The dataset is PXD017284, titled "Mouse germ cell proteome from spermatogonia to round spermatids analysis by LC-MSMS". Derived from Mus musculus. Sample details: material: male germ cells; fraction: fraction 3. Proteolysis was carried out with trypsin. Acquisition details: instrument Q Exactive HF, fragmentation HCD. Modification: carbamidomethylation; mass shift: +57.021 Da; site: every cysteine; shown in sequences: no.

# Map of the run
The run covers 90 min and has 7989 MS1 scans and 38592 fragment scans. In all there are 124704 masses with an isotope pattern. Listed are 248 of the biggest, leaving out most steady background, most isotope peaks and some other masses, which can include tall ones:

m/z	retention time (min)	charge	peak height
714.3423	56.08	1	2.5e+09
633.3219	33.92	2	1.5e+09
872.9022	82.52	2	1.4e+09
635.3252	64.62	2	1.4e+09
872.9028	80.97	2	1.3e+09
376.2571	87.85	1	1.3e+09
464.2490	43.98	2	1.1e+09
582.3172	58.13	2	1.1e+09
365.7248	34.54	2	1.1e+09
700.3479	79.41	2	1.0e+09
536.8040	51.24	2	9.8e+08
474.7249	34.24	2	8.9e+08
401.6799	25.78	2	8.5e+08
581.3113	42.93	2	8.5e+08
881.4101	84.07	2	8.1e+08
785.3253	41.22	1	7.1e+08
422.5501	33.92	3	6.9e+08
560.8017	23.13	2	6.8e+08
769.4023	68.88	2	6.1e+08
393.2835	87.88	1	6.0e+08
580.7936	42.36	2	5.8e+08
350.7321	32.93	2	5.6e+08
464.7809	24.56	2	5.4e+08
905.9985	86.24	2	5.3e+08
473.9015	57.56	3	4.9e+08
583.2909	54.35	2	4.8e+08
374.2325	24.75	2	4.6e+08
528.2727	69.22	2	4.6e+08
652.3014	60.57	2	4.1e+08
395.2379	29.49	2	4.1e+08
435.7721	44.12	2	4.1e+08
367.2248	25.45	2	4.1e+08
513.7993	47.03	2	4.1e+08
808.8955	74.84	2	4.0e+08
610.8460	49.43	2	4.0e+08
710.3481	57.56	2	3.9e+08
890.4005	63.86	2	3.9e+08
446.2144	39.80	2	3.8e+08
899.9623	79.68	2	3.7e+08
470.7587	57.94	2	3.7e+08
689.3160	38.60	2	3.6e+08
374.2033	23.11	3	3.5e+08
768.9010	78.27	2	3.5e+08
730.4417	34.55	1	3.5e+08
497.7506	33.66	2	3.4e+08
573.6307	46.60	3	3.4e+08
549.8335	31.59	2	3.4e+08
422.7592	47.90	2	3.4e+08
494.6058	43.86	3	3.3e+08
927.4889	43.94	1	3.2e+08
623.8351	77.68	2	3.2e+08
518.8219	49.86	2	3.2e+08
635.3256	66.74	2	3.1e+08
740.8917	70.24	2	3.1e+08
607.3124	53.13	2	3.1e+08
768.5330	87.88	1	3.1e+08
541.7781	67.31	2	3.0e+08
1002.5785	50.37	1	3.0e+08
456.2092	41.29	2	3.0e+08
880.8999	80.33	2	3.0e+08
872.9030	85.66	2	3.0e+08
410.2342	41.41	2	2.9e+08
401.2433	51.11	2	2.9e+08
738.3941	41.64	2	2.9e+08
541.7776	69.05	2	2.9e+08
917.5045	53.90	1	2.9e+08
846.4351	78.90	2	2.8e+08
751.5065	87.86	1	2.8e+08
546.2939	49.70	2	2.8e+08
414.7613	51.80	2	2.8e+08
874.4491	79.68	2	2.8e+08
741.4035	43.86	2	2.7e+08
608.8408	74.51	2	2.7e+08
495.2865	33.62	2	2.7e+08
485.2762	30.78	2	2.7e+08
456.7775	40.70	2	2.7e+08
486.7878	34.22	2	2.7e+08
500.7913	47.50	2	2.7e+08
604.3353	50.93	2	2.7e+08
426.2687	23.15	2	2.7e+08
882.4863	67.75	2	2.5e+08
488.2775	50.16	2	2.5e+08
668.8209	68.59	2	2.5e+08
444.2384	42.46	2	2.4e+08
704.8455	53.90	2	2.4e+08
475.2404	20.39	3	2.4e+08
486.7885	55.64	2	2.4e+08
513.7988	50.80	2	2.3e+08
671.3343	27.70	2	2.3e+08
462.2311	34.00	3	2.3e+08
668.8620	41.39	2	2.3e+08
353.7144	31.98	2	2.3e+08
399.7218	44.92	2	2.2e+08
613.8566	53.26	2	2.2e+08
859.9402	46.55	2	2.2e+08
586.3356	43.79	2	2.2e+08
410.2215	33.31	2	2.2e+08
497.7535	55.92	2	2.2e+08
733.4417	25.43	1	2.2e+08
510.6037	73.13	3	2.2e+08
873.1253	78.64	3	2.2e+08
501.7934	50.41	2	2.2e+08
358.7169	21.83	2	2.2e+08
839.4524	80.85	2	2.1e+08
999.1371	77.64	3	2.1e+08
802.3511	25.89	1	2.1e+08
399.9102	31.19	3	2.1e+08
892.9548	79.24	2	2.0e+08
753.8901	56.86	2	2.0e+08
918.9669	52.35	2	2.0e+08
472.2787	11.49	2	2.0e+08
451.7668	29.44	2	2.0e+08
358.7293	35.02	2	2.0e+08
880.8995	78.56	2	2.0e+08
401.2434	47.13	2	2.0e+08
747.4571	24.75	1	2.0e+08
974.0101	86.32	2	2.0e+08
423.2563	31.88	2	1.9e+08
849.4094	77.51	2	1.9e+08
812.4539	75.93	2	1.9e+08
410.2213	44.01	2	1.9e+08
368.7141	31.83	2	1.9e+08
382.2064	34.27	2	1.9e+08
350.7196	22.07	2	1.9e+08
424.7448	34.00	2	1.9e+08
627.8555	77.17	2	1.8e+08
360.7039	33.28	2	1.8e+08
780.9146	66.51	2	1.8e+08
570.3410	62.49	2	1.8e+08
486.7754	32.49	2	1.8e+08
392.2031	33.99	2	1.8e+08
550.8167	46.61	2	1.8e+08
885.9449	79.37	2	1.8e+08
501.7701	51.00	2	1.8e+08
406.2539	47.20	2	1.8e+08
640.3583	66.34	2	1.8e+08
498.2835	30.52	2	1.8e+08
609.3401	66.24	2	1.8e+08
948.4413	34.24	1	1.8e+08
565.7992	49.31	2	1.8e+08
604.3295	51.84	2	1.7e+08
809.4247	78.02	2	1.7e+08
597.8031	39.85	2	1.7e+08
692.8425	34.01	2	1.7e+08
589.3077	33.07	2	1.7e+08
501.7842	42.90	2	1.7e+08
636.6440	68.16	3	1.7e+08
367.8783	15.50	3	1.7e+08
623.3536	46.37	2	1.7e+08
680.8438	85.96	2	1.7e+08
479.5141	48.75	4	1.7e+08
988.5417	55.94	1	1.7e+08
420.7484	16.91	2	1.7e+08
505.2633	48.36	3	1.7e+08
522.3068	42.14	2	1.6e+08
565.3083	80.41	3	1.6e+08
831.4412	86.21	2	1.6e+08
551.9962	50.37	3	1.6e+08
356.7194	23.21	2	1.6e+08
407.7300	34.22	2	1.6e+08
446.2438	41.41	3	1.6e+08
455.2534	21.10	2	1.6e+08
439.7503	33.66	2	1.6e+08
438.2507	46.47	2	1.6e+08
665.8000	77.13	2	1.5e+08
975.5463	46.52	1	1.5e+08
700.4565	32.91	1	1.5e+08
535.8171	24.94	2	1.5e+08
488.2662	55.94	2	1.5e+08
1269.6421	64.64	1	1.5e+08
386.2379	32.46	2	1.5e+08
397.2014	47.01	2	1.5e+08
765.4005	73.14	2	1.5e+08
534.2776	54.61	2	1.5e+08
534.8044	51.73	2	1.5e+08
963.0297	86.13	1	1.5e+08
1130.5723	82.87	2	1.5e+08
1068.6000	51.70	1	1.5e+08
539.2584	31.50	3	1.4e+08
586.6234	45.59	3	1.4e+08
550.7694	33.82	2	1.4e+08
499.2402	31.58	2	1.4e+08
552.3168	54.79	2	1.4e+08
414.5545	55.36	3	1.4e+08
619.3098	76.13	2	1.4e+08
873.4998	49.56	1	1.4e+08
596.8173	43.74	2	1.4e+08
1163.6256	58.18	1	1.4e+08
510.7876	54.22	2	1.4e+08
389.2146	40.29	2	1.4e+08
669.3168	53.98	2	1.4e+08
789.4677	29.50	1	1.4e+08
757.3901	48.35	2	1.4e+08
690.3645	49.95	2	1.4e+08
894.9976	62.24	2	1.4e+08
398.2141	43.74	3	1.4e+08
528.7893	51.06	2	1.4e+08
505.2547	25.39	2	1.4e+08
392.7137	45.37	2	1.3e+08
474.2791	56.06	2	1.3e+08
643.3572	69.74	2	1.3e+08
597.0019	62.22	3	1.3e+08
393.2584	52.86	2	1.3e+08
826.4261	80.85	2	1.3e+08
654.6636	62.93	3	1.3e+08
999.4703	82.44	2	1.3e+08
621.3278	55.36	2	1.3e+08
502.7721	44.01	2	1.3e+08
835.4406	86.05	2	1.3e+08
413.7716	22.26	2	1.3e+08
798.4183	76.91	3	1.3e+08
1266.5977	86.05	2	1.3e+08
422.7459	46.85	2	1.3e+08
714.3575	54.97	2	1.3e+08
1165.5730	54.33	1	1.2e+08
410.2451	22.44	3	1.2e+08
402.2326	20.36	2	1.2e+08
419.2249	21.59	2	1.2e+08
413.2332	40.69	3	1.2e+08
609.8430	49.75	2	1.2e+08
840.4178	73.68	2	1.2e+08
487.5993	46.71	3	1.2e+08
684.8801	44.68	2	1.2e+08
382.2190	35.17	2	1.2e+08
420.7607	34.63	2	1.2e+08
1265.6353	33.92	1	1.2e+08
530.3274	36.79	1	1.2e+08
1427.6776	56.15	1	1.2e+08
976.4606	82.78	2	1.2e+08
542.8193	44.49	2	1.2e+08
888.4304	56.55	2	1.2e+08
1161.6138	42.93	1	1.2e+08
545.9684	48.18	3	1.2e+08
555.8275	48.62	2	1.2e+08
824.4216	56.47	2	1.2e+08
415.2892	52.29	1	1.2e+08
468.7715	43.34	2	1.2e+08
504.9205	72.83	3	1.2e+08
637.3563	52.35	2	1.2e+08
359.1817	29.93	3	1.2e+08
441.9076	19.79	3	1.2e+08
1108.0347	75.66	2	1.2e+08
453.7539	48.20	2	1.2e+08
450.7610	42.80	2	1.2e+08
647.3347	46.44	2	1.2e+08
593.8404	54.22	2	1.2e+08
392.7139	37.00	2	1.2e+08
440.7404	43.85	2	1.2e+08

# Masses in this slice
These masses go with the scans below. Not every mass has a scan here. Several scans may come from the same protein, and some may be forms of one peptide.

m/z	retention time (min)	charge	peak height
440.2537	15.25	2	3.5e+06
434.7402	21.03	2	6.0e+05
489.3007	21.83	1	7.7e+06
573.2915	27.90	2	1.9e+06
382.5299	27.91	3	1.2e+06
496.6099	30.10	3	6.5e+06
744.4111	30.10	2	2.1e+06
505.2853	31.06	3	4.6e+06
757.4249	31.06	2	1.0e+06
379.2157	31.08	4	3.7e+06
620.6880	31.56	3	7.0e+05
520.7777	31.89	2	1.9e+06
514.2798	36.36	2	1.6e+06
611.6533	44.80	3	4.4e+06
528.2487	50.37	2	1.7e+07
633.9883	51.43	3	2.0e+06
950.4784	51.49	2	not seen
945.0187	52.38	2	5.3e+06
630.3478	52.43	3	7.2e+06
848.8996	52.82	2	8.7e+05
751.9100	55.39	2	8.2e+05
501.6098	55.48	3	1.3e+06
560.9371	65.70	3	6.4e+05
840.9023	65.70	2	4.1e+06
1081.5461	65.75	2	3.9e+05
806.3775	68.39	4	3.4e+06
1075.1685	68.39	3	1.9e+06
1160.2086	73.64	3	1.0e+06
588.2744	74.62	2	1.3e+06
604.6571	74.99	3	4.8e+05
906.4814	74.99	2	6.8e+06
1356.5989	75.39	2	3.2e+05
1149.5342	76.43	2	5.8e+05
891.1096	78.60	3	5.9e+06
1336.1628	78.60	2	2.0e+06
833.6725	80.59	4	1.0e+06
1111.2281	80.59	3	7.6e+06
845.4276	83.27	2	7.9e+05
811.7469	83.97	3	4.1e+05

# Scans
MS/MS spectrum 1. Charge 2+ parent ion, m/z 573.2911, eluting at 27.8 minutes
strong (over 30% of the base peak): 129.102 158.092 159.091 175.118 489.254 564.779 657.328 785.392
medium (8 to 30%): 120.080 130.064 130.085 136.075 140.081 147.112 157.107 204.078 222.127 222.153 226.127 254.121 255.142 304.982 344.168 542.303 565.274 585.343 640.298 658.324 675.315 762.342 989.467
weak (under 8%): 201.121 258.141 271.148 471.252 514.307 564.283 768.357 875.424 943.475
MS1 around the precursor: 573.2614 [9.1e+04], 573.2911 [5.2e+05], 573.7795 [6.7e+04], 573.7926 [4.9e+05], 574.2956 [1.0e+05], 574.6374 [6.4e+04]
Candidates, best first: {"RNLSADQWR": "99%"}
Source protein: Nck-associated protein 1 (Nckap1, P28660)
Annotation:
- y(1)-18, 157.107
- y(1)-17, 158.092
- imm W, 159.091
- y(1), 175.118
- int LS, 201.121
- b(2)-17, 254.121
- b(2), 271.148
- y(2)-17, 344.168
- y(3), 489.254
- a(5), 514.307
- b(5), 542.303
- p-18(2+), 564.283
- p-17(2+), 564.779
- b(6)-17, 640.298
- b(6), 657.328
- y(5), 675.315
- y(6), 762.342
- b(7)-17, 768.357
- b(7), 785.392
- y(7), 875.424
- y(8), 989.467

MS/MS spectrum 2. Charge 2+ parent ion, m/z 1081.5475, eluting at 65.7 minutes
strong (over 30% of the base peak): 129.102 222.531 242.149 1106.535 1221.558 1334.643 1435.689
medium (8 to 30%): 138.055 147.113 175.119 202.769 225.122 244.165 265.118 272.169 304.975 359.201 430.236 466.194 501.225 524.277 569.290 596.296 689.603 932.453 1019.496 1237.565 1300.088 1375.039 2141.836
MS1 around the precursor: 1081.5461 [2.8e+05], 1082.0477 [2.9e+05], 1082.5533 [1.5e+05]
Candidates, best first: {"LQLDGSLTLN(deam)SSSSSLQASPR": "99%"}
Source protein: Enhancer of mRNA-decapping protein 4 (Edc4, Q3UJB9)
Annotation:
- y(1), 175.119
- b(2)-17, 225.122
- b(2), 242.149
- y(2), 272.169
- y(3), 359.201
- y(4), 430.236
- b(6)-18, 596.296
- y(10), 1019.496
- y(11), 1106.535
- y(12), 1221.558
- y(13), 1334.643
- y(14), 1435.689

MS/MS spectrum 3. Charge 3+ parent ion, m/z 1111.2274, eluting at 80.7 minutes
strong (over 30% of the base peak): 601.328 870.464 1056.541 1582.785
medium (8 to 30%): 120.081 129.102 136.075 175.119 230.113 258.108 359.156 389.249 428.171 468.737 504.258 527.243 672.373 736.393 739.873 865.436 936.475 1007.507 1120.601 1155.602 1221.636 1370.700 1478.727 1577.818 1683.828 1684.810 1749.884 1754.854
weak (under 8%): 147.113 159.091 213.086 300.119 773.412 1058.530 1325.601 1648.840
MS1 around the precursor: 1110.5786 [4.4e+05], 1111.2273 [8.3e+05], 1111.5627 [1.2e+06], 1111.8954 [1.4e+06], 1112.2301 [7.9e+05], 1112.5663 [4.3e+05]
Candidates, best first: {"HSTPSLLEAALTQEVATPDSQVWPTAPDITR": "99%"}
Source protein: Enhancer of mRNA-decapping protein 4 (Edc4, Q3UJB9)
Annotation:
- imm W, 159.091
- y(1), 175.119
- int PD, 213.086
- int TQ, 230.113
- int QE, 258.108
- int PDS, 300.119
- int TQE, 359.156
- y(3), 389.249
- b(9)(2+), 468.737
- b(10)(2+), 504.258
- int PDSQV, 527.243
- y(5), 601.328
- y(6), 672.373
- b(7), 736.393
- b(14)(2+), 739.873
- y(7), 773.412
- b(8), 865.436
- y(8), 870.464
- b(9), 936.475
- b(10), 1007.507
- y(9), 1056.541
- b(11), 1120.601
- y(10), 1155.602
- b(12), 1221.636
- y(12), 1370.700
- b(14), 1478.727
- b(15), 1577.818
- y(14), 1582.785
- b(16), 1648.840
- y(15), 1683.828
- b(17), 1749.884
- y(16), 1754.854

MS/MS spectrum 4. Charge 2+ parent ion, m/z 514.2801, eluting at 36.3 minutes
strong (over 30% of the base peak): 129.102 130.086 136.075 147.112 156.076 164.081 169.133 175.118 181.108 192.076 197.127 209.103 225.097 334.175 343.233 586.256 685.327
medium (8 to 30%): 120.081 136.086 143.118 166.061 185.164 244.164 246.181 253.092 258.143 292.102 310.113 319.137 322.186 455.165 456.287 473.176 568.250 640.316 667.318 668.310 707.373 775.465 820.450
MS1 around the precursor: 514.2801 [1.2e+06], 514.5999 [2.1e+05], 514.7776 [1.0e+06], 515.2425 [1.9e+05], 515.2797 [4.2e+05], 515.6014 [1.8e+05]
Candidates, best first: {"N(deam)HGYLVPVK": "99%"}
Source protein: Doublesex- and mab-3-related transcription factor B1 (Dmrtb1, A2A9I7)
Annotation:
- y(1)-18, 129.102
- y(1)-17, 130.086
- imm Y, 136.075
- y(1), 147.112
- int VP-28, 169.133
- int VP, 197.127
- a(2), 225.097
- y(2), 246.181
- b(2), 253.092
- b(3)-18, 292.102
- b(3), 310.113
- int GYL, 334.175
- y(3), 343.233
- b(4)-18, 455.165
- b(4), 473.176
- b(5)-18, 568.250
- b(5), 586.256
- b(6)-18, 667.318
- b(6), 685.327
- y(7), 775.465

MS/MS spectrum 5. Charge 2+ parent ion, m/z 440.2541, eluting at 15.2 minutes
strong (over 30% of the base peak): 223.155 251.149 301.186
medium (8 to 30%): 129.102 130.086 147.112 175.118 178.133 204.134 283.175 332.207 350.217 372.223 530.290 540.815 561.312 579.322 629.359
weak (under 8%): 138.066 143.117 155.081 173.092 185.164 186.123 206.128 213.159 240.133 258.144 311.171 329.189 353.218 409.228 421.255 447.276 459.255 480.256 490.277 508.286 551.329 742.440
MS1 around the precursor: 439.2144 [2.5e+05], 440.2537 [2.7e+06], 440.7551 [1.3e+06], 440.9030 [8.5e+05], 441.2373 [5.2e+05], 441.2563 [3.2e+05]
Candidates, best first: {"HLQLSPGK": "50%", "HLQLPSGK": "5%"}
Two adjacent residues could be the other way round.
Annotation (first sequence):
- y(1)-18, 129.102
- y(1)-17, 130.086
- y(1), 147.112
- int PG, 155.081
- y(2)-18, 186.123
- y(2), 204.134
- a(2), 223.155
- b(2), 251.149
- y(3)-18, 283.175
- y(3), 301.186
- a(5), 551.329
- b(5)-18, 561.312
- b(5), 579.322
- y(6), 629.359
- y(7), 742.440

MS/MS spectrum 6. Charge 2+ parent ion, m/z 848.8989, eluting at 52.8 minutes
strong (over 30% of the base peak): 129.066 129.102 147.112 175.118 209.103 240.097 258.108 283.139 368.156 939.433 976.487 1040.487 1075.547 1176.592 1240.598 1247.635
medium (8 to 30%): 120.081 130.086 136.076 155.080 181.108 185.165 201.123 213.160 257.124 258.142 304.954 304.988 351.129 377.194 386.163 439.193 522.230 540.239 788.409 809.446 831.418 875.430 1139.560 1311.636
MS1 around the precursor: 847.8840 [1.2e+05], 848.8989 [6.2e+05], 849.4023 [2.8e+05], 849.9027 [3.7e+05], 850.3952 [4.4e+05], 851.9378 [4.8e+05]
Candidates, best first: {"EQQATVTSSIM(ox)QAMR": "98%"}
Source protein: Enhancer of mRNA-decapping protein 4 (Edc4, Q3UJB9)
Annotation:
- y(1), 175.118
- int TV, 201.123
- b(2)-18, 240.097
- int QQ, 257.124
- b(2), 258.108
- b(3)-18, 368.156
- y(3), 377.194
- b(3), 386.163
- b(4)-18, 439.193
- b(5)-18, 540.239
- y(7)-64, 788.409
- y(8), 939.433
- y(9)-64, 976.487
- y(9), 1040.487
- y(10)-64, 1075.547
- y(10), 1139.560
- y(11), 1240.598
- y(12)-64, 1247.635
- y(12), 1311.636

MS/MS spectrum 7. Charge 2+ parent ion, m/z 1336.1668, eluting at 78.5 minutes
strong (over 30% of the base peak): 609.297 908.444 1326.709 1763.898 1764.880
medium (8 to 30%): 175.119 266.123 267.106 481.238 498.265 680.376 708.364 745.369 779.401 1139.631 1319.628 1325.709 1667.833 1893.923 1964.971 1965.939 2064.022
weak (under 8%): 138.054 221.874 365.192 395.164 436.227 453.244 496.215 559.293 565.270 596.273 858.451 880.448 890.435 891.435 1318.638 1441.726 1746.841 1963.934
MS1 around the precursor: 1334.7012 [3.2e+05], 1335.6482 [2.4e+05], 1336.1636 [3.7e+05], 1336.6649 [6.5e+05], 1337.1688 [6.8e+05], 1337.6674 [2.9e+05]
Candidates, best first: {"LTEHQVAEPPEDWPALIWQQQR": "99%"}
Source protein: Enhancer of mRNA-decapping protein 4 (Edc4, Q3UJB9)
Annotation:
- y(1), 175.119
- int HQ, 266.123
- int EH, 267.106
- int HQV, 365.192
- int EHQ, 395.164
- int HQVA, 436.227
- a(4), 453.244
- b(4), 481.238
- int TEHQ, 496.215
- y(4), 559.293
- b(5), 609.297
- b(6), 708.364
- y(5), 745.369
- b(7), 779.401
- y(6), 858.451
- a(8), 880.448
- b(8)-18, 890.435
- b(8)-18 isotope, 891.435
- b(8), 908.444
- y(9), 1139.631
- y(10), 1325.709
- y(10) isotope, 1326.709
- y(14)-17, 1746.841
- y(14), 1763.898
- y(16), 1963.934

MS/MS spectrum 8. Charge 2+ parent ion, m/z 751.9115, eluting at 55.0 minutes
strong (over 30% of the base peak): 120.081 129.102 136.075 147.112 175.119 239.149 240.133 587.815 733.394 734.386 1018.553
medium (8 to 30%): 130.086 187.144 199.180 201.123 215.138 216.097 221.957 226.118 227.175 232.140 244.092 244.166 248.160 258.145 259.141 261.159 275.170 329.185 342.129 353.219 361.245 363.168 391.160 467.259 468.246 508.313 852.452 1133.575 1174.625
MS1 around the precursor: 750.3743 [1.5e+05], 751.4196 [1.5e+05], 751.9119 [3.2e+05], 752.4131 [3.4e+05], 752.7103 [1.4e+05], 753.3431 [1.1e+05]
Candidates, best first: {"QKIDPEVSAFLQK": "90%"}
Source protein: Phosphomannomutase 1 (Pmm1, O35621)
Annotation:
- imm F, 120.081
- y(1)-18, 129.102
- y(1)-17, 130.086
- y(1), 147.112
- b(2)-18, 239.149
- b(2)-17, 240.133
- y(2)-17, 258.145
- y(2), 275.170
- int DPE, 342.129
- b(3)-17, 353.219
- b(4)-18, 467.259
- b(4)-17, 468.246
- y(9), 1018.553
- y(10), 1133.575

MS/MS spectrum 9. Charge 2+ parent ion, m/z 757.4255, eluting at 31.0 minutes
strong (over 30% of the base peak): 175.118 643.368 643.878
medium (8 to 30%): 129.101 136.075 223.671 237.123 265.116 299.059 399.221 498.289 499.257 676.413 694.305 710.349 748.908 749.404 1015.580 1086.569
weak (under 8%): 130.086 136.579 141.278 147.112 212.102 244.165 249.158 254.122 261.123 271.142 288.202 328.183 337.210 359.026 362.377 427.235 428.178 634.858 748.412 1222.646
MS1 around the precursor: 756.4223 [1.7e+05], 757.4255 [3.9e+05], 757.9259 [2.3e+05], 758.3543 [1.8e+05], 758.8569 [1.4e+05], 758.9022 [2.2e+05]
Candidates, best first: {"IDNRPLEKPYIR": "90%"}
Source protein: Protein PRRC2C (Prrc2c, Q3TLH4)
Annotation:
- imm Y, 136.075
- y(1), 175.118
- int PY, 261.123
- y(2), 288.202
- b(4), 499.257
- y(10)-17(2+), 634.858
- y(10)(2+), 643.368
- y(5), 676.413
- p-18(2+), 748.412
- p-17(2+), 748.908
- p-17(2+) isotope, 749.404
- y(8), 1015.580

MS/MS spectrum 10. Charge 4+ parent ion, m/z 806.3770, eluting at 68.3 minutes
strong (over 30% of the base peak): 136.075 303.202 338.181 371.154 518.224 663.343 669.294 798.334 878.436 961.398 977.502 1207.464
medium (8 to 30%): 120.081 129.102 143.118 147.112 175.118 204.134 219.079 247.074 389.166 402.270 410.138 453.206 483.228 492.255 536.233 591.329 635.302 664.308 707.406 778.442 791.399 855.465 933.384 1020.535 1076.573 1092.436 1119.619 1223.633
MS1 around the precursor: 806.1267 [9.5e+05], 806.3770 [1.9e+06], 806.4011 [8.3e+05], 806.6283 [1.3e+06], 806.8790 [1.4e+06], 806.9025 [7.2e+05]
Candidates, best first: {"RPNDADEYMDMSSPGSHLVVNQASFAVVGK selected as M+1": "99%"}
Source protein: Mediator of DNA damage checkpoint protein 1 (Mdc1, Q5PSV9)
Annotation:
- imm F, 120.081
- y(1)-18, 129.102
- imm Y, 136.075
- y(1), 147.112
- y(2), 204.134
- int MS, 219.079
- int MD, 247.074
- y(3), 303.202
- int SHL, 338.181
- y(4), 402.270
- int YMD, 410.138
- b(4), 483.228
- int PGSHL, 492.255
- b(6), 669.294
- y(7), 707.406
- y(8), 778.442
- b(7), 798.334
- y(17)(2+), 855.465
- b(8), 961.398
- y(10), 1020.535
- b(9), 1092.436
- y(11), 1119.619
- b(10), 1207.464

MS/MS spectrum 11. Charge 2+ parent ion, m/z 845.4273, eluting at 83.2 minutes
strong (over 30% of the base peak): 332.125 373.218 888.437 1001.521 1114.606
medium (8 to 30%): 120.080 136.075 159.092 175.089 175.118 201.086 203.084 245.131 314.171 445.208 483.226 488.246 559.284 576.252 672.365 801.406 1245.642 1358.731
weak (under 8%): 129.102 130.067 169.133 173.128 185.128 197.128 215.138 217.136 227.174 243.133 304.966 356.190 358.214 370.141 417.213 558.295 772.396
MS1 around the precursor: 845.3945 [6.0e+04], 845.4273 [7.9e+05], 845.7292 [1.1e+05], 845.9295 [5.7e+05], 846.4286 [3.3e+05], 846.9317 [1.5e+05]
Candidates, best first: {"MAELMLLSEIADPTR": "99%"}
Source protein: Cyclic AMP-dependent transcription factor ATF-6 beta (Atf6b, O35451)
Annotation:
- a(2), 175.089
- y(1), 175.118
- int IA, 185.128
- int AE, 201.086
- b(2), 203.084
- int EL-28, 215.138
- int LM-28, 217.136
- int LL, 227.174
- int EL, 243.133
- int LM, 245.131
- int AEL, 314.171
- b(3), 332.125
- y(3)-17, 356.190
- int LML, 358.214
- y(3), 373.218
- a(4), 417.213
- b(4), 445.208
- y(4), 488.246
- y(5), 559.284
- b(5), 576.252
- y(6), 672.365
- y(7), 801.406
- y(8), 888.437
- y(9), 1001.521
- y(10), 1114.606
- y(11), 1245.642
- y(12), 1358.731

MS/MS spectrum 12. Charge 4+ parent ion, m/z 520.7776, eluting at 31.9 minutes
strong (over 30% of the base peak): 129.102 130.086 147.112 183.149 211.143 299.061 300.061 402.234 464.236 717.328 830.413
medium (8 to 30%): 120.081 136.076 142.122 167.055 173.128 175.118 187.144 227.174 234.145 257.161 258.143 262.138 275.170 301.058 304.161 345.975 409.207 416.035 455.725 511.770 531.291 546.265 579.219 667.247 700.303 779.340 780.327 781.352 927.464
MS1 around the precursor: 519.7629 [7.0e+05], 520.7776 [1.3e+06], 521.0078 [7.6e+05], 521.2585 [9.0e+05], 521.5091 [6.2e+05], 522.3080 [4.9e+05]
Candidates, best first: no confident match

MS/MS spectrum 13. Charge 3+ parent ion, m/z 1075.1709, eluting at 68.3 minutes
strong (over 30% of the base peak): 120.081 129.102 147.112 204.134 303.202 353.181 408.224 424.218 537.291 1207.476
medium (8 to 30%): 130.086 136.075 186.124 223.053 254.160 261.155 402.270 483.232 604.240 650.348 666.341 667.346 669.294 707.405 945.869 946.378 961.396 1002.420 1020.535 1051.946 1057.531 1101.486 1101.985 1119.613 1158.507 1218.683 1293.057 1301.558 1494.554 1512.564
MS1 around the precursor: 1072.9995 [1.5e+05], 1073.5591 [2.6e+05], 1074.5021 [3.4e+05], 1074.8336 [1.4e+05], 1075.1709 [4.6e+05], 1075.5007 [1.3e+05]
Candidates, best first: {"RPNDADEYMDMSSPGSHLVVNQASFAVVGK selected as M+2": "99%"}
Source protein: Mediator of DNA damage checkpoint protein 1 (Mdc1, Q5PSV9)
Annotation:
- imm F, 120.081
- y(1)-18, 129.102
- y(1)-17, 130.086
- imm Y, 136.075
- y(1), 147.112
- y(2)-18, 186.124
- y(2), 204.134
- b(2), 254.160
- y(3), 303.202
- y(4), 402.270
- b(4), 483.232
- b(10)(2+), 604.240
- b(6), 669.294
- y(7), 707.405
- b(17)(2+), 945.869
- b(17)(2+) isotope, 946.378
- b(8), 961.396
- b(18)(2+), 1002.420
- y(10), 1020.535
- b(19)(2+), 1051.946
- b(20)(2+), 1101.486
- b(20)(2+) isotope, 1101.985
- y(11), 1119.613
- b(21)(2+), 1158.507
- b(10), 1207.476
- y(12), 1218.683
- b(24)-17(2+), 1293.057
- b(24)(2+), 1301.558
- b(13)-18, 1494.554
- b(13), 1512.564

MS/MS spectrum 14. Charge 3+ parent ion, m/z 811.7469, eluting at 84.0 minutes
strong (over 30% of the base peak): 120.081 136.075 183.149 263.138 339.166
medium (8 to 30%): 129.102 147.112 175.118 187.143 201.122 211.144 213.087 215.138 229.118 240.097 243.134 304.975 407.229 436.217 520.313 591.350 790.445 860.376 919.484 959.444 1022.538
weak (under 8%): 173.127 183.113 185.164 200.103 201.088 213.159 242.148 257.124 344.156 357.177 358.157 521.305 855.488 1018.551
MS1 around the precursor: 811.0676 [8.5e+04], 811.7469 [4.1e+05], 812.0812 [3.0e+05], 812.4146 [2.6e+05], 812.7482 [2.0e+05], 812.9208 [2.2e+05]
Candidates, best first: {"TLQQMEEVLGSAQVEAQALM(ox)LK": "90%"}
Source protein: Tetratricopeptide repeat protein 5 (Ttc5, Q99LG4)
Annotation:
- y(1)-18, 129.102
- y(1), 147.112
- a(2), 187.143
- b(2), 215.138
- int QVE-18, 339.166
- int GSAQ, 344.156
- int QVE, 357.177
- int EEV, 358.157
- y(3), 407.229
- y(4), 520.313
- y(5), 591.350
- y(7), 790.445
- y(8)-64, 855.488
- b(7), 860.376
- y(8), 919.484
- b(8), 959.444
- y(9), 1018.551

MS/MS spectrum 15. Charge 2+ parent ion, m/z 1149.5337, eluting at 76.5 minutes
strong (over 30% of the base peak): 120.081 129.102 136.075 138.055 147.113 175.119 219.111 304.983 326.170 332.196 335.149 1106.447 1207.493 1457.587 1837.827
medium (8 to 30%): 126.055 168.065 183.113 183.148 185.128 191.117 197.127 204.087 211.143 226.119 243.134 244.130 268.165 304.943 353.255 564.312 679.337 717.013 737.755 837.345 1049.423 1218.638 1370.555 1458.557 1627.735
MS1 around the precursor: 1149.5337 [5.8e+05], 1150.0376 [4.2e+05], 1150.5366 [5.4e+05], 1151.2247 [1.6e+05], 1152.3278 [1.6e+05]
Candidates, best first: {"AFLEPLGLSYTGPDNSSVDCR": "99%"}
Source protein: Leukocyte receptor cluster (LRC) member 8 (Leng8, D3YWS8)
Annotation:
- imm F, 120.081
- imm Y, 136.075
- y(1), 175.119
- int PL-28, 183.148
- a(2), 191.117
- int PL, 211.143
- b(2), 219.111
- int LE, 243.134
- int PLG, 268.165
- b(3), 332.196
- y(2), 335.149
- y(7), 837.345
- y(9), 1049.423
- y(10), 1106.447
- y(11), 1207.493
- y(12), 1370.555
- y(13), 1457.587
- y(17), 1837.827

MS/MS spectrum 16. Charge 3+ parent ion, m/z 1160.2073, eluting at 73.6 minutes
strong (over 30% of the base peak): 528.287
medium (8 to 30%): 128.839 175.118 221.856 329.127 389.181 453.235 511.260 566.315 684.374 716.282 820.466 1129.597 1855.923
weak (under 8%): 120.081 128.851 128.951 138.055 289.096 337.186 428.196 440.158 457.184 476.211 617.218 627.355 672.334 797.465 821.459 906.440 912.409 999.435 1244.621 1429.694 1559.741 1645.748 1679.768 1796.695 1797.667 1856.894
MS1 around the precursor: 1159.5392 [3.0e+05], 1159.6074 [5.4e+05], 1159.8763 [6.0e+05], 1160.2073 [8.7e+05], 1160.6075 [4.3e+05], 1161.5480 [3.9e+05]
Candidates, best first: {"QCPACVPVSPYQSFPLSEGQDSSSALGVPQQR selected as M+2": "98%"}
Source protein: Doublesex- and mab-3-related transcription factor B1 (Dmrtb1, A2A9I7)
Annotation:
- imm F, 120.081
- y(1), 175.118
- b(2), 289.096
- int CPA, 329.127
- int PYQ, 389.181
- int PACV, 428.196
- b(4)-17, 440.158
- b(4), 457.184
- int SPYQ, 476.211
- y(4)-17, 511.260
- y(4), 528.287
- b(5), 617.218
- y(5), 627.355
- int PVSPYQ, 672.334
- y(6), 684.374
- b(6), 716.282
- y(7), 797.465
- b(8), 912.409
- b(9), 999.435
- y(11), 1129.597
- y(12), 1244.621
- y(14), 1429.694
- y(16), 1645.748
- y(18), 1855.923

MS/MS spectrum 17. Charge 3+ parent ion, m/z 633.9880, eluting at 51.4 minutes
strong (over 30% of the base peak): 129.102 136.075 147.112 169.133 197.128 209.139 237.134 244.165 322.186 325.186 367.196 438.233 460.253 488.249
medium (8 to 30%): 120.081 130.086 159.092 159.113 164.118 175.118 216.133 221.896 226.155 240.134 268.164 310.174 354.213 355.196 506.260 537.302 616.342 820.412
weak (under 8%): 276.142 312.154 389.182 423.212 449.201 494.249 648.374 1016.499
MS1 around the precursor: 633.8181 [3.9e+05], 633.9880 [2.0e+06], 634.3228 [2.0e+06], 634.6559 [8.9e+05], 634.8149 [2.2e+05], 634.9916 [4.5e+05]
Candidates, best first: {"HVWASKEELGDYLQPK": "99%"}
Source protein: Large ribosomal subunit protein mL46 (Mrpl46, Q9EQI8)
Annotation:
- y(1)-18, 129.102
- y(1)-17, 130.086
- imm Y, 136.075
- y(1), 147.112
- imm W, 159.092
- a(2), 209.139
- y(2)-18, 226.155
- b(2), 237.134
- y(2), 244.165
- y(3)-18, 354.213
- b(3), 423.212
- int LGDY, 449.201
- b(4), 494.249
- y(5), 648.374
- y(7), 820.412

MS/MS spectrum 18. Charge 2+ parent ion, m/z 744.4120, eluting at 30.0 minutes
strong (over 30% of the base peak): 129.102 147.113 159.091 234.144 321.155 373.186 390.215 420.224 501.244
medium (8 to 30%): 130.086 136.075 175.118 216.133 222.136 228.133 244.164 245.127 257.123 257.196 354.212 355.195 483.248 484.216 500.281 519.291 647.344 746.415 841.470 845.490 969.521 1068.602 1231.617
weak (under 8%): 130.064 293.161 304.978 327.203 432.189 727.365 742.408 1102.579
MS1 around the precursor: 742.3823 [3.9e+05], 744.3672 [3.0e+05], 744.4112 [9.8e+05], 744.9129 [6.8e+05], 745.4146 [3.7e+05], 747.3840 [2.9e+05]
Candidates, best first: {"KKEEQVVQVWSK": "99%"}
Source protein: Protein PRRC2C (Prrc2c, Q3TLH4)
Annotation:
- y(1)-18, 129.102
- y(1)-17, 130.086
- y(1), 147.113
- imm W, 159.091
- y(2)-18, 216.133
- int QV, 228.133
- y(2), 234.144
- b(2), 257.196
- int QVV, 327.203
- int VWS, 373.186
- y(3), 420.224
- int QVWS, 501.244
- y(4), 519.291
- y(5), 647.344
- b(6), 742.408
- y(6), 746.415
- b(7), 841.470
- y(7), 845.490
- b(8), 969.521
- b(9), 1068.602
- y(9), 1102.579
- y(10), 1231.617

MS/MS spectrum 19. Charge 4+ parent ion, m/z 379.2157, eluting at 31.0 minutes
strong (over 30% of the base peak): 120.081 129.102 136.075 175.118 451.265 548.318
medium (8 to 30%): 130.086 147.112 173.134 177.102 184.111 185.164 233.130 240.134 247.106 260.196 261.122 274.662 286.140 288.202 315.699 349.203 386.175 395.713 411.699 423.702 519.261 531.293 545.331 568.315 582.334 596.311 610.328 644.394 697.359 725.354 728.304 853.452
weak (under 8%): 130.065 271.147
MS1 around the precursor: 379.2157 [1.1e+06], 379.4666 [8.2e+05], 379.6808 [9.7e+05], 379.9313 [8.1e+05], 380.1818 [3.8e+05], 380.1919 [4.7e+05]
Candidates, best first: {"IDNRPLEKPYIR": "90%"}
Source protein: Protein PRRC2C (Prrc2c, Q3TLH4)
Annotation:
- imm Y, 136.075
- y(1), 175.118
- y(4)(2+), 274.662
- y(2), 288.202
- int DNR, 386.175
- y(3), 451.265
- y(4)-17, 531.293
- y(4), 548.318
- a(5), 568.315
- b(5), 596.311

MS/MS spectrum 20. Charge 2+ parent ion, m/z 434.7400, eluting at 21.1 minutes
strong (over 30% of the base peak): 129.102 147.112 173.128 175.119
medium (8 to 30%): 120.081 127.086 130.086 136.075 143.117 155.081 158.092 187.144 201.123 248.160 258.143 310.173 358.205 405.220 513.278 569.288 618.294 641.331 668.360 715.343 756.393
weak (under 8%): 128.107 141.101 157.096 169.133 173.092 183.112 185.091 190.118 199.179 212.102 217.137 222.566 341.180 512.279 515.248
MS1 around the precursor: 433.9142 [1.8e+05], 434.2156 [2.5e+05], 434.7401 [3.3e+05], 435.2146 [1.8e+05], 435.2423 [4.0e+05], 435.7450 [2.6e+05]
Candidates, best first: {"TVVGTTYK": "99%"}
Source protein: Caprin-2 (Caprin2, Q05A80)
Annotation:
- y(1)-18, 129.102
- y(1)-17, 130.086
- imm Y, 136.075
- y(1), 147.112
- int VG, 157.096
- a(2), 173.128
- b(2)-18, 183.112
- b(2), 201.123
- int VGT, 258.143
- y(2), 310.173
- y(4), 512.279
- y(5), 569.288
- y(6), 668.360

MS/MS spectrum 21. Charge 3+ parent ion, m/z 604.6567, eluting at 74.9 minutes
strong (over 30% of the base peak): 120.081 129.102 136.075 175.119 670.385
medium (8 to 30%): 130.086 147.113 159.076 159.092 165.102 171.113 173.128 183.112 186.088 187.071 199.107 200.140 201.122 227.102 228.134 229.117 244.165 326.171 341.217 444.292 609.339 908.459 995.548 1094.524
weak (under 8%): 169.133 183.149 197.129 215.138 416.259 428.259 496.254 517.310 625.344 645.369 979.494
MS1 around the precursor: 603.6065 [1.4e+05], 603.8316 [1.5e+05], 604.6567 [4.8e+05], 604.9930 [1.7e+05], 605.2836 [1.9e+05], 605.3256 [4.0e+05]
Candidates, best first: {"GQNIQLYPEVPEVLGR": "90%"}
Source protein: Magnesium-dependent phosphatase 1 (Mdp1, Q9D967)
Annotation:
- imm Y, 136.075
- y(1), 175.119
- b(2), 186.088
- int PEV, 326.171
- y(4), 444.292
- y(6), 670.385
- y(9), 995.548

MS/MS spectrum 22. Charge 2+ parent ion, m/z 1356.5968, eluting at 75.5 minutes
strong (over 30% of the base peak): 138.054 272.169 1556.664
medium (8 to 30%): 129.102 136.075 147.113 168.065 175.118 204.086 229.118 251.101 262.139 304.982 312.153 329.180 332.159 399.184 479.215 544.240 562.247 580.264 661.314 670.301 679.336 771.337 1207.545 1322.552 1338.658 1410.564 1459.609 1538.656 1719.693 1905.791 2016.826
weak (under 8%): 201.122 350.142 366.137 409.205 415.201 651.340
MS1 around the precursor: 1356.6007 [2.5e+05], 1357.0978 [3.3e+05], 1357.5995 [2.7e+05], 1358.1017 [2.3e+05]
Candidates, best first: {"YSVETVQWYPHDTGMFTSSSFDK": "99%"}
Source protein: DNA excision repair protein ERCC-8 (Ercc8, Q8CFD5)
Annotation:
- y(1)-18, 129.102
- imm Y, 136.075
- y(1), 147.113
- int TV, 201.122
- int VE, 229.118
- b(2), 251.101
- y(2), 262.139
- int TVQ, 329.180
- b(3)-18, 332.159
- int PHD, 350.142
- y(3), 409.205
- b(4), 479.215
- b(5)-18, 562.247
- b(5), 580.264
- b(6)-18, 661.314
- y(6), 670.301
- b(6), 679.336
- y(7), 771.337
- y(11), 1207.545
- y(12), 1322.552
- y(13), 1459.609
- y(14)-18, 1538.656
- y(14), 1556.664
- y(16), 1905.791
- y(17)-17, 2016.826

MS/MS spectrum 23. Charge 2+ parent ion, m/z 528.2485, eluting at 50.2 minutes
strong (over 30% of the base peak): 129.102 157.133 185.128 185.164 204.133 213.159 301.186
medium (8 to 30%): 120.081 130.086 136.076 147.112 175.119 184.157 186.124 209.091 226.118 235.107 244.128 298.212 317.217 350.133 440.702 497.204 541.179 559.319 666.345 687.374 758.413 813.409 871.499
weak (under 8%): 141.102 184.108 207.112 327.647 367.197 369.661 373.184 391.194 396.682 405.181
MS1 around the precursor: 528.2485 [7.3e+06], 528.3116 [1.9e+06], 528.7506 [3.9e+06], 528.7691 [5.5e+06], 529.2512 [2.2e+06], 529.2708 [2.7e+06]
Candidates, best first: unidentified

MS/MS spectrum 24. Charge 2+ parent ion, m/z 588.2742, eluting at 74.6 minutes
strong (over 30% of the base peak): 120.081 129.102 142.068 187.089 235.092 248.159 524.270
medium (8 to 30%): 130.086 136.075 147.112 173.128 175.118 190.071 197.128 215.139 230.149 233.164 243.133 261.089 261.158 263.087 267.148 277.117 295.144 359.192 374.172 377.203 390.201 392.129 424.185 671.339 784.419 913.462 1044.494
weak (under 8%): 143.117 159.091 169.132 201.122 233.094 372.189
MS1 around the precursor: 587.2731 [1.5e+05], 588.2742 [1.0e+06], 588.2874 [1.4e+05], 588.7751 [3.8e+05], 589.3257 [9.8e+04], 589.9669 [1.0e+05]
Candidates, best first: {"MMEIFFETK": "99%"}
Source protein: Meiotic nuclear division protein 1 homolog (Mnd1, Q8K396)
Annotation:
- imm F, 120.081
- y(1)-18, 129.102
- y(1)-17, 130.086
- y(1), 147.112
- int EI-28, 215.139
- y(2)-18, 230.149
- int ME-28, 233.094
- int IF-28, 233.164
- a(2), 235.092
- int EI, 243.133
- y(2), 248.159
- int ME, 261.089
- int IF, 261.158
- b(2), 263.087
- int FF-28, 267.148
- int FE, 277.117
- int FF, 295.144
- y(3)-18, 359.192
- int EIF-18, 372.189
- int MEI, 374.172
- y(3), 377.203
- int EIF, 390.201
- b(3), 392.129
- int FFE, 424.185
- y(4), 524.270
- y(5), 671.339
- y(6), 784.419
- y(7), 913.462
- y(8), 1044.494

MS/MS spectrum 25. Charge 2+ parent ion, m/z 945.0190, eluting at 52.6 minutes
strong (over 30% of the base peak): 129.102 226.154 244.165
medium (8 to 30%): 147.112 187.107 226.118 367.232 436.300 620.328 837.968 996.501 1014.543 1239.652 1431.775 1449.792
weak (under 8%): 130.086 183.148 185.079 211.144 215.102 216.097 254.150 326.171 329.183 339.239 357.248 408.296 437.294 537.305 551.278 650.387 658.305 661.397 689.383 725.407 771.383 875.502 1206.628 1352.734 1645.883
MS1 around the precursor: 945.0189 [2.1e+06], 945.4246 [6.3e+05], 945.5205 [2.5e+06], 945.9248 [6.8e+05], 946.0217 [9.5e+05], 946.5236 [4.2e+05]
Candidates, best first: {"DVPKPLPQPIDSSSALPK": "99%"}
Source protein: Caprin-2 (Caprin2, Q05A80)
Annotation:
- y(1)-18, 129.102
- y(1)-17, 130.086
- y(1), 147.112
- int PL-28, 183.148
- a(2), 187.107
- int PL, 211.144
- b(2), 215.102
- int PQ, 226.118
- y(2)-18, 226.154
- y(2), 244.165
- int PID, 326.171
- y(3)-18, 339.239
- y(3), 357.248
- b(5), 537.305
- int PQPID, 551.278
- y(12)(2+), 620.328
- b(6), 650.387
- int PKPLPQ, 661.397
- y(7), 689.383
- y(14)(2+), 725.407
- y(16)(2+), 837.968
- b(8), 875.502
- y(10), 1014.543
- y(12), 1239.652
- y(13), 1352.734
- y(14)-18, 1431.775
- y(14), 1449.792
- b(16), 1645.883

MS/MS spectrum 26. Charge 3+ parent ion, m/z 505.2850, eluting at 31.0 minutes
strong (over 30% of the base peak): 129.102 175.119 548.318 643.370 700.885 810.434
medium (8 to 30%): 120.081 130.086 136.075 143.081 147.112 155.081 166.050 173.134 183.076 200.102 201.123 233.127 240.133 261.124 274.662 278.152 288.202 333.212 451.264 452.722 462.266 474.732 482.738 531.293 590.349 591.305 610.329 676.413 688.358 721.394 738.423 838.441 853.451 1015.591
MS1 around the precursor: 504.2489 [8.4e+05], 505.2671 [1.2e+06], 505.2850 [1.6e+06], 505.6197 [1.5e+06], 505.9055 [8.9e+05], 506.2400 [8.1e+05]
Same neutral mass as scan 19, in a different charge state and at about the same time. The peaks in common include scan 19's y(1), y(2), y(3), y(4) and y(4)(2+).
Candidates, best first: {"IDNRPLEKPYIR": "99%"}
Source protein: Protein PRRC2C (Prrc2c, Q3TLH4)
Annotation:
- imm Y, 136.075
- y(1), 175.119
- a(2), 201.123
- int PY-28, 233.127
- int PY, 261.124
- y(4)(2+), 274.662
- y(2), 288.202
- y(3), 451.264
- y(4)-17, 531.293
- y(4), 548.318
- y(10)(2+), 643.370
- y(5), 676.413
- y(11)(2+), 700.885
- b(7), 838.441
- y(8), 1015.591
Probably co-isolated: AAGARPLTSPESLSR (3+), giving b(2) 143.081, b(3) 200.102, y(4) 462.266, y(5) 591.305, y(6) 688.358, b(8) 738.423

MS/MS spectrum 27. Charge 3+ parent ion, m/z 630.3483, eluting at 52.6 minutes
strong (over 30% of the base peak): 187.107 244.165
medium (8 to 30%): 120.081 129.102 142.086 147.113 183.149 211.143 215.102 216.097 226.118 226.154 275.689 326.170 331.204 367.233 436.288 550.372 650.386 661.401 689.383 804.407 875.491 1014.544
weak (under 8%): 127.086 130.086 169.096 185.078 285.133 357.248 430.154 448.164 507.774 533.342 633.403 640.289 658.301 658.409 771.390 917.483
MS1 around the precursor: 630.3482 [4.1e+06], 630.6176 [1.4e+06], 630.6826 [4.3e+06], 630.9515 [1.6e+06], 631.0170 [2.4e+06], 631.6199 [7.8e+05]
Same neutral mass as scan 25, in a different charge state and at about the same time. Recurring here: that scan's b(2), b(6), b(8), y(1), y(2), y(3), y(7) and y(10).
Candidates, best first: {"DVPKPLPQPIDSSSALPK": "99%"}
Source protein: Caprin-2 (Caprin2, Q05A80)
Annotation:
- y(1)-18, 129.102
- y(1)-17, 130.086
- y(1), 147.113
- int PL-28, 183.149
- a(2), 187.107
- int PL, 211.143
- b(2), 215.102
- int PQ, 226.118
- y(2)-18, 226.154
- y(2), 244.165
- int PID, 326.170
- y(3), 357.248
- int PKPL, 436.288
- y(10)(2+), 507.774
- int PKPLP, 533.342
- b(6), 650.386
- int PKPLPQ, 661.401
- y(7), 689.383
- y(8), 804.407
- b(8), 875.491
- y(9), 917.483
- y(10), 1014.544

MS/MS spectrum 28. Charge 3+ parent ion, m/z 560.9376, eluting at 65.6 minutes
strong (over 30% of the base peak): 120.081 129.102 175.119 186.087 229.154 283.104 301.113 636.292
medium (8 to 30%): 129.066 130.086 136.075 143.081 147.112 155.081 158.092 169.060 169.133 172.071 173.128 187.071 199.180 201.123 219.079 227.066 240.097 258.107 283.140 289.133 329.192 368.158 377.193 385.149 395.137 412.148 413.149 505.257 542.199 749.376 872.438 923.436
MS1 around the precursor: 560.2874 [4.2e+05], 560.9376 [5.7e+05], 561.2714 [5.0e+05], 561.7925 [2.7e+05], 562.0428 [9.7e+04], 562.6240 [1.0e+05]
Compared with scan 6, the neutral mass is about 15.99 Da lighter. Shared peaks include scan 6's b(2), y(1) and y(3). Moved by the same mass: that scan's y(8) to 923.436.
Candidates, best first: {"EQQATVTSSIMQAMR": "99%"}
Source protein: Enhancer of mRNA-decapping protein 4 (Edc4, Q3UJB9)
Annotation:
- y(1)-17, 158.092
- y(1), 175.119
- b(2)-18, 240.097
- b(2), 258.107
- y(2)-17, 289.133
- b(3)-18, 368.158
- y(3), 377.193
- y(4), 505.257
- y(5), 636.292
- y(6), 749.376
- y(8), 923.436

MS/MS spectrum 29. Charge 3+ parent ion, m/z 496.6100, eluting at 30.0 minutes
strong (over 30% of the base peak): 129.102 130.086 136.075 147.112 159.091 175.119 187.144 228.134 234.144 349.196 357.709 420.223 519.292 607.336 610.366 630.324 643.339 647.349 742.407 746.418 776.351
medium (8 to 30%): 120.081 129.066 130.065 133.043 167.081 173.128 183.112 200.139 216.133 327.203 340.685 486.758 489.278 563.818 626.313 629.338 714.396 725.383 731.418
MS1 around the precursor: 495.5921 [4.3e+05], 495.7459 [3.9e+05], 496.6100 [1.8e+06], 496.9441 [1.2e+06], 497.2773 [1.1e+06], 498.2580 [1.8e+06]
The same neutral mass as scan 18, at another charge and at about the same time. Shared peaks include scan 18's b(6), y(1), y(2), y(3), y(4), y(5) and y(6).
Candidates, best first: {"KKEEQVVQVWSK": "99%"}
Source protein: Protein PRRC2C (Prrc2c, Q3TLH4)
Annotation:
- b(2)(2+), 129.102
- y(1)-17, 130.086
- y(1), 147.112
- imm W, 159.091
- int QV-28, 200.139
- y(2)-18, 216.133
- int QV, 228.134
- y(2), 234.144
- int QVV, 327.203
- y(3), 420.223
- y(4), 519.292
- b(5)-17, 626.313
- y(5)-18, 629.338
- y(5)-17, 630.324
- b(5), 643.339
- y(5), 647.349
- b(6)-17, 725.383
- b(6), 742.407
- y(6), 746.418

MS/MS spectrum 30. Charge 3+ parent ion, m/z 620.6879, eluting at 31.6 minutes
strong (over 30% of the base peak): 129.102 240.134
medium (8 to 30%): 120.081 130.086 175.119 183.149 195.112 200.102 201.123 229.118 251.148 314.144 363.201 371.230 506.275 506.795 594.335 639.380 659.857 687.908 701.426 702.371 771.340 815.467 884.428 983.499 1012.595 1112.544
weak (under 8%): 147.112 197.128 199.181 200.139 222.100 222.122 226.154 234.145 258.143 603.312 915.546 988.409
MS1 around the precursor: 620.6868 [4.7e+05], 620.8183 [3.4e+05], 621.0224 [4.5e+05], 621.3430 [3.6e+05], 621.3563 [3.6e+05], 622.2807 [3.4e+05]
Candidates, best first: {"VEEKPPPAPTITTKPVR": "90%"}
Source protein: Protein PRRC2C (Prrc2c, Q3TLH4)
Annotation:
- y(1), 175.119
- a(2), 201.123
- b(2), 229.118
- int PPPA, 363.201
- y(12)(2+), 639.380
- y(13)(2+), 687.908
- y(6), 701.426
- y(8), 915.546
- y(9), 1012.595

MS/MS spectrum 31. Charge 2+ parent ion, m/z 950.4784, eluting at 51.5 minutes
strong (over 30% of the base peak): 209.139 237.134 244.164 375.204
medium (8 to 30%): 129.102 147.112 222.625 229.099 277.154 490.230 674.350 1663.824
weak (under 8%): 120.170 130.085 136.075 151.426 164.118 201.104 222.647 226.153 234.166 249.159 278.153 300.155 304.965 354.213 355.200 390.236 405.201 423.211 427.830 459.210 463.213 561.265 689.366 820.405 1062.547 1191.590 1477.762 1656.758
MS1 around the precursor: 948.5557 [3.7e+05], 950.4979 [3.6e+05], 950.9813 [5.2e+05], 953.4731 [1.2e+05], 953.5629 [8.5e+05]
The same neutral mass as scan 17, at another charge and at about the same time. Recurring here: that scan's b(2), b(3), y(1), y(2) and y(7).
Candidates, best first: {"HVWASKEELGDYLQPK": "90%"}
Source protein: Large ribosomal subunit protein mL46 (Mrpl46, Q9EQI8)
Annotation:
- y(1)-18, 129.102
- y(1)-17, 130.085
- imm Y, 136.075
- y(1), 147.112
- a(2), 209.139
- y(2)-18, 226.153
- b(2), 237.134
- y(2), 244.164
- int YL-28, 249.159
- int YL, 277.154
- int ELG, 300.155
- y(3)-18, 354.213
- y(3)-17, 355.200
- b(3)-18, 405.201
- b(3), 423.211
- y(7), 820.405
- y(9), 1062.547
- y(10), 1191.590
- y(13), 1477.762
- y(14), 1663.824

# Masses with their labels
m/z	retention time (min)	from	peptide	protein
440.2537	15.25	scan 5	HLQLSPGK (only a guess)	-
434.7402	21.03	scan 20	TVVGTTYK	Caprin2
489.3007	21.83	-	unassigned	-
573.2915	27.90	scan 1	RNLSADQWR	Nckap1
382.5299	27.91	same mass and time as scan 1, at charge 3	RNLSADQWR	Nckap1
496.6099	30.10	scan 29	KKEEQVVQVWSK	Prrc2c
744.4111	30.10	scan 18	KKEEQVVQVWSK	Prrc2c
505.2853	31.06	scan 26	IDNRPLEKPYIR	Prrc2c
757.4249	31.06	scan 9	IDNRPLEKPYIR	Prrc2c
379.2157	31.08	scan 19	IDNRPLEKPYIR	Prrc2c
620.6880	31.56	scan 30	VEEKPPPAPTITTKPVR	Prrc2c
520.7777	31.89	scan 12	unassigned	-
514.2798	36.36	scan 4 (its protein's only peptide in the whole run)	N(deam)HGYLVPVK	Dmrtb1 (rests on one peptide)
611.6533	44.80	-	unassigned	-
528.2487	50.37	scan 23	unassigned	-
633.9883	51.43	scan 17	HVWASKEELGDYLQPK	Mrpl46
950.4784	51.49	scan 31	HVWASKEELGDYLQPK	Mrpl46
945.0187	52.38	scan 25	DVPKPLPQPIDSSSALPK	Caprin2
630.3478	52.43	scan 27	DVPKPLPQPIDSSSALPK	Caprin2
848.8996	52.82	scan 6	EQQATVTSSIM(ox)QAMR	Edc4
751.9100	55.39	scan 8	QKIDPEVSAFLQK	Pmm1
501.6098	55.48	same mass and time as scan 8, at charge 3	QKIDPEVSAFLQK	Pmm1
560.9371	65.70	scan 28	EQQATVTSSIMQAMR	Edc4
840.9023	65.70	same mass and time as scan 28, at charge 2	EQQATVTSSIMQAMR	Edc4
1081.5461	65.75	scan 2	LQLDGSLTLN(deam)SSSSSLQASPR	Edc4
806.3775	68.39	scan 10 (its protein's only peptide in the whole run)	RPNDADEYMDMSSPGSHLVVNQASFAVVGK selected as M+1	Mdc1 (rests on one peptide)
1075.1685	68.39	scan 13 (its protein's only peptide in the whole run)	RPNDADEYMDMSSPGSHLVVNQASFAVVGK selected as M+2	Mdc1 (rests on one peptide)
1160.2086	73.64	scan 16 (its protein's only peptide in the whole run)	QCPACVPVSPYQSFPLSEGQDSSSALGVPQQR selected as M+2	Dmrtb1 (rests on one peptide)
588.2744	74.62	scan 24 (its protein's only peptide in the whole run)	MMEIFFETK	Mnd1 (rests on one peptide)
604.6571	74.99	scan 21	GQNIQLYPEVPEVLGR	Mdp1
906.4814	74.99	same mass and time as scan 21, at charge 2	GQNIQLYPEVPEVLGR	Mdp1
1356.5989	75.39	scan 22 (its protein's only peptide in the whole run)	YSVETVQWYPHDTGMFTSSSFDK	Ercc8 (rests on one peptide)
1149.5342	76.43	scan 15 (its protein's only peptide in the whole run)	AFLEPLGLSYTGPDNSSVDCR	Leng8 (rests on one peptide)
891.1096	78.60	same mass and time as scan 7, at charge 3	LTEHQVAEPPEDWPALIWQQQR	Edc4
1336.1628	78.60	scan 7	LTEHQVAEPPEDWPALIWQQQR	Edc4
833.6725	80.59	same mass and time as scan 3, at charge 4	HSTPSLLEAALTQEVATPDSQVWPTAPDITR	Edc4
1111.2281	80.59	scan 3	HSTPSLLEAALTQEVATPDSQVWPTAPDITR	Edc4
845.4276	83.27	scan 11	MAELMLLSEIADPTR	Atf6b
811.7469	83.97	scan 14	TLQQMEEVLGSAQVEAQALM(ox)LK	Ttc5

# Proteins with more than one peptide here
- Scans 2, 3, 6, 7 and 28: 4 peptides of Enhancer of mRNA-decapping protein 4 (Edc4, Q3UJB9). These scans cover residues 662-682, 810-840, 943-964 and 1238-1252 of its 1406 residues.
- Scans 4 and 16: 2 peptides of Doublesex- and mab-3-related transcription factor B1 (Dmrtb1, A2A9I7). These scans cover residues 12-20 and 218-249 of its 359 residues.
- Scans 9, 18, 19, 26, 29 and 30: 3 peptides of Protein PRRC2C (Prrc2c, Q3TLH4). These scans cover residues 1286-1297, 1673-1684 and 2814-2830 of its 2846 residues.
- Scans 20, 25 and 27: 2 peptides of Caprin-2 (Caprin2, Q05A80). These scans cover residues 211-218 and 502-519 of its 1031 residues.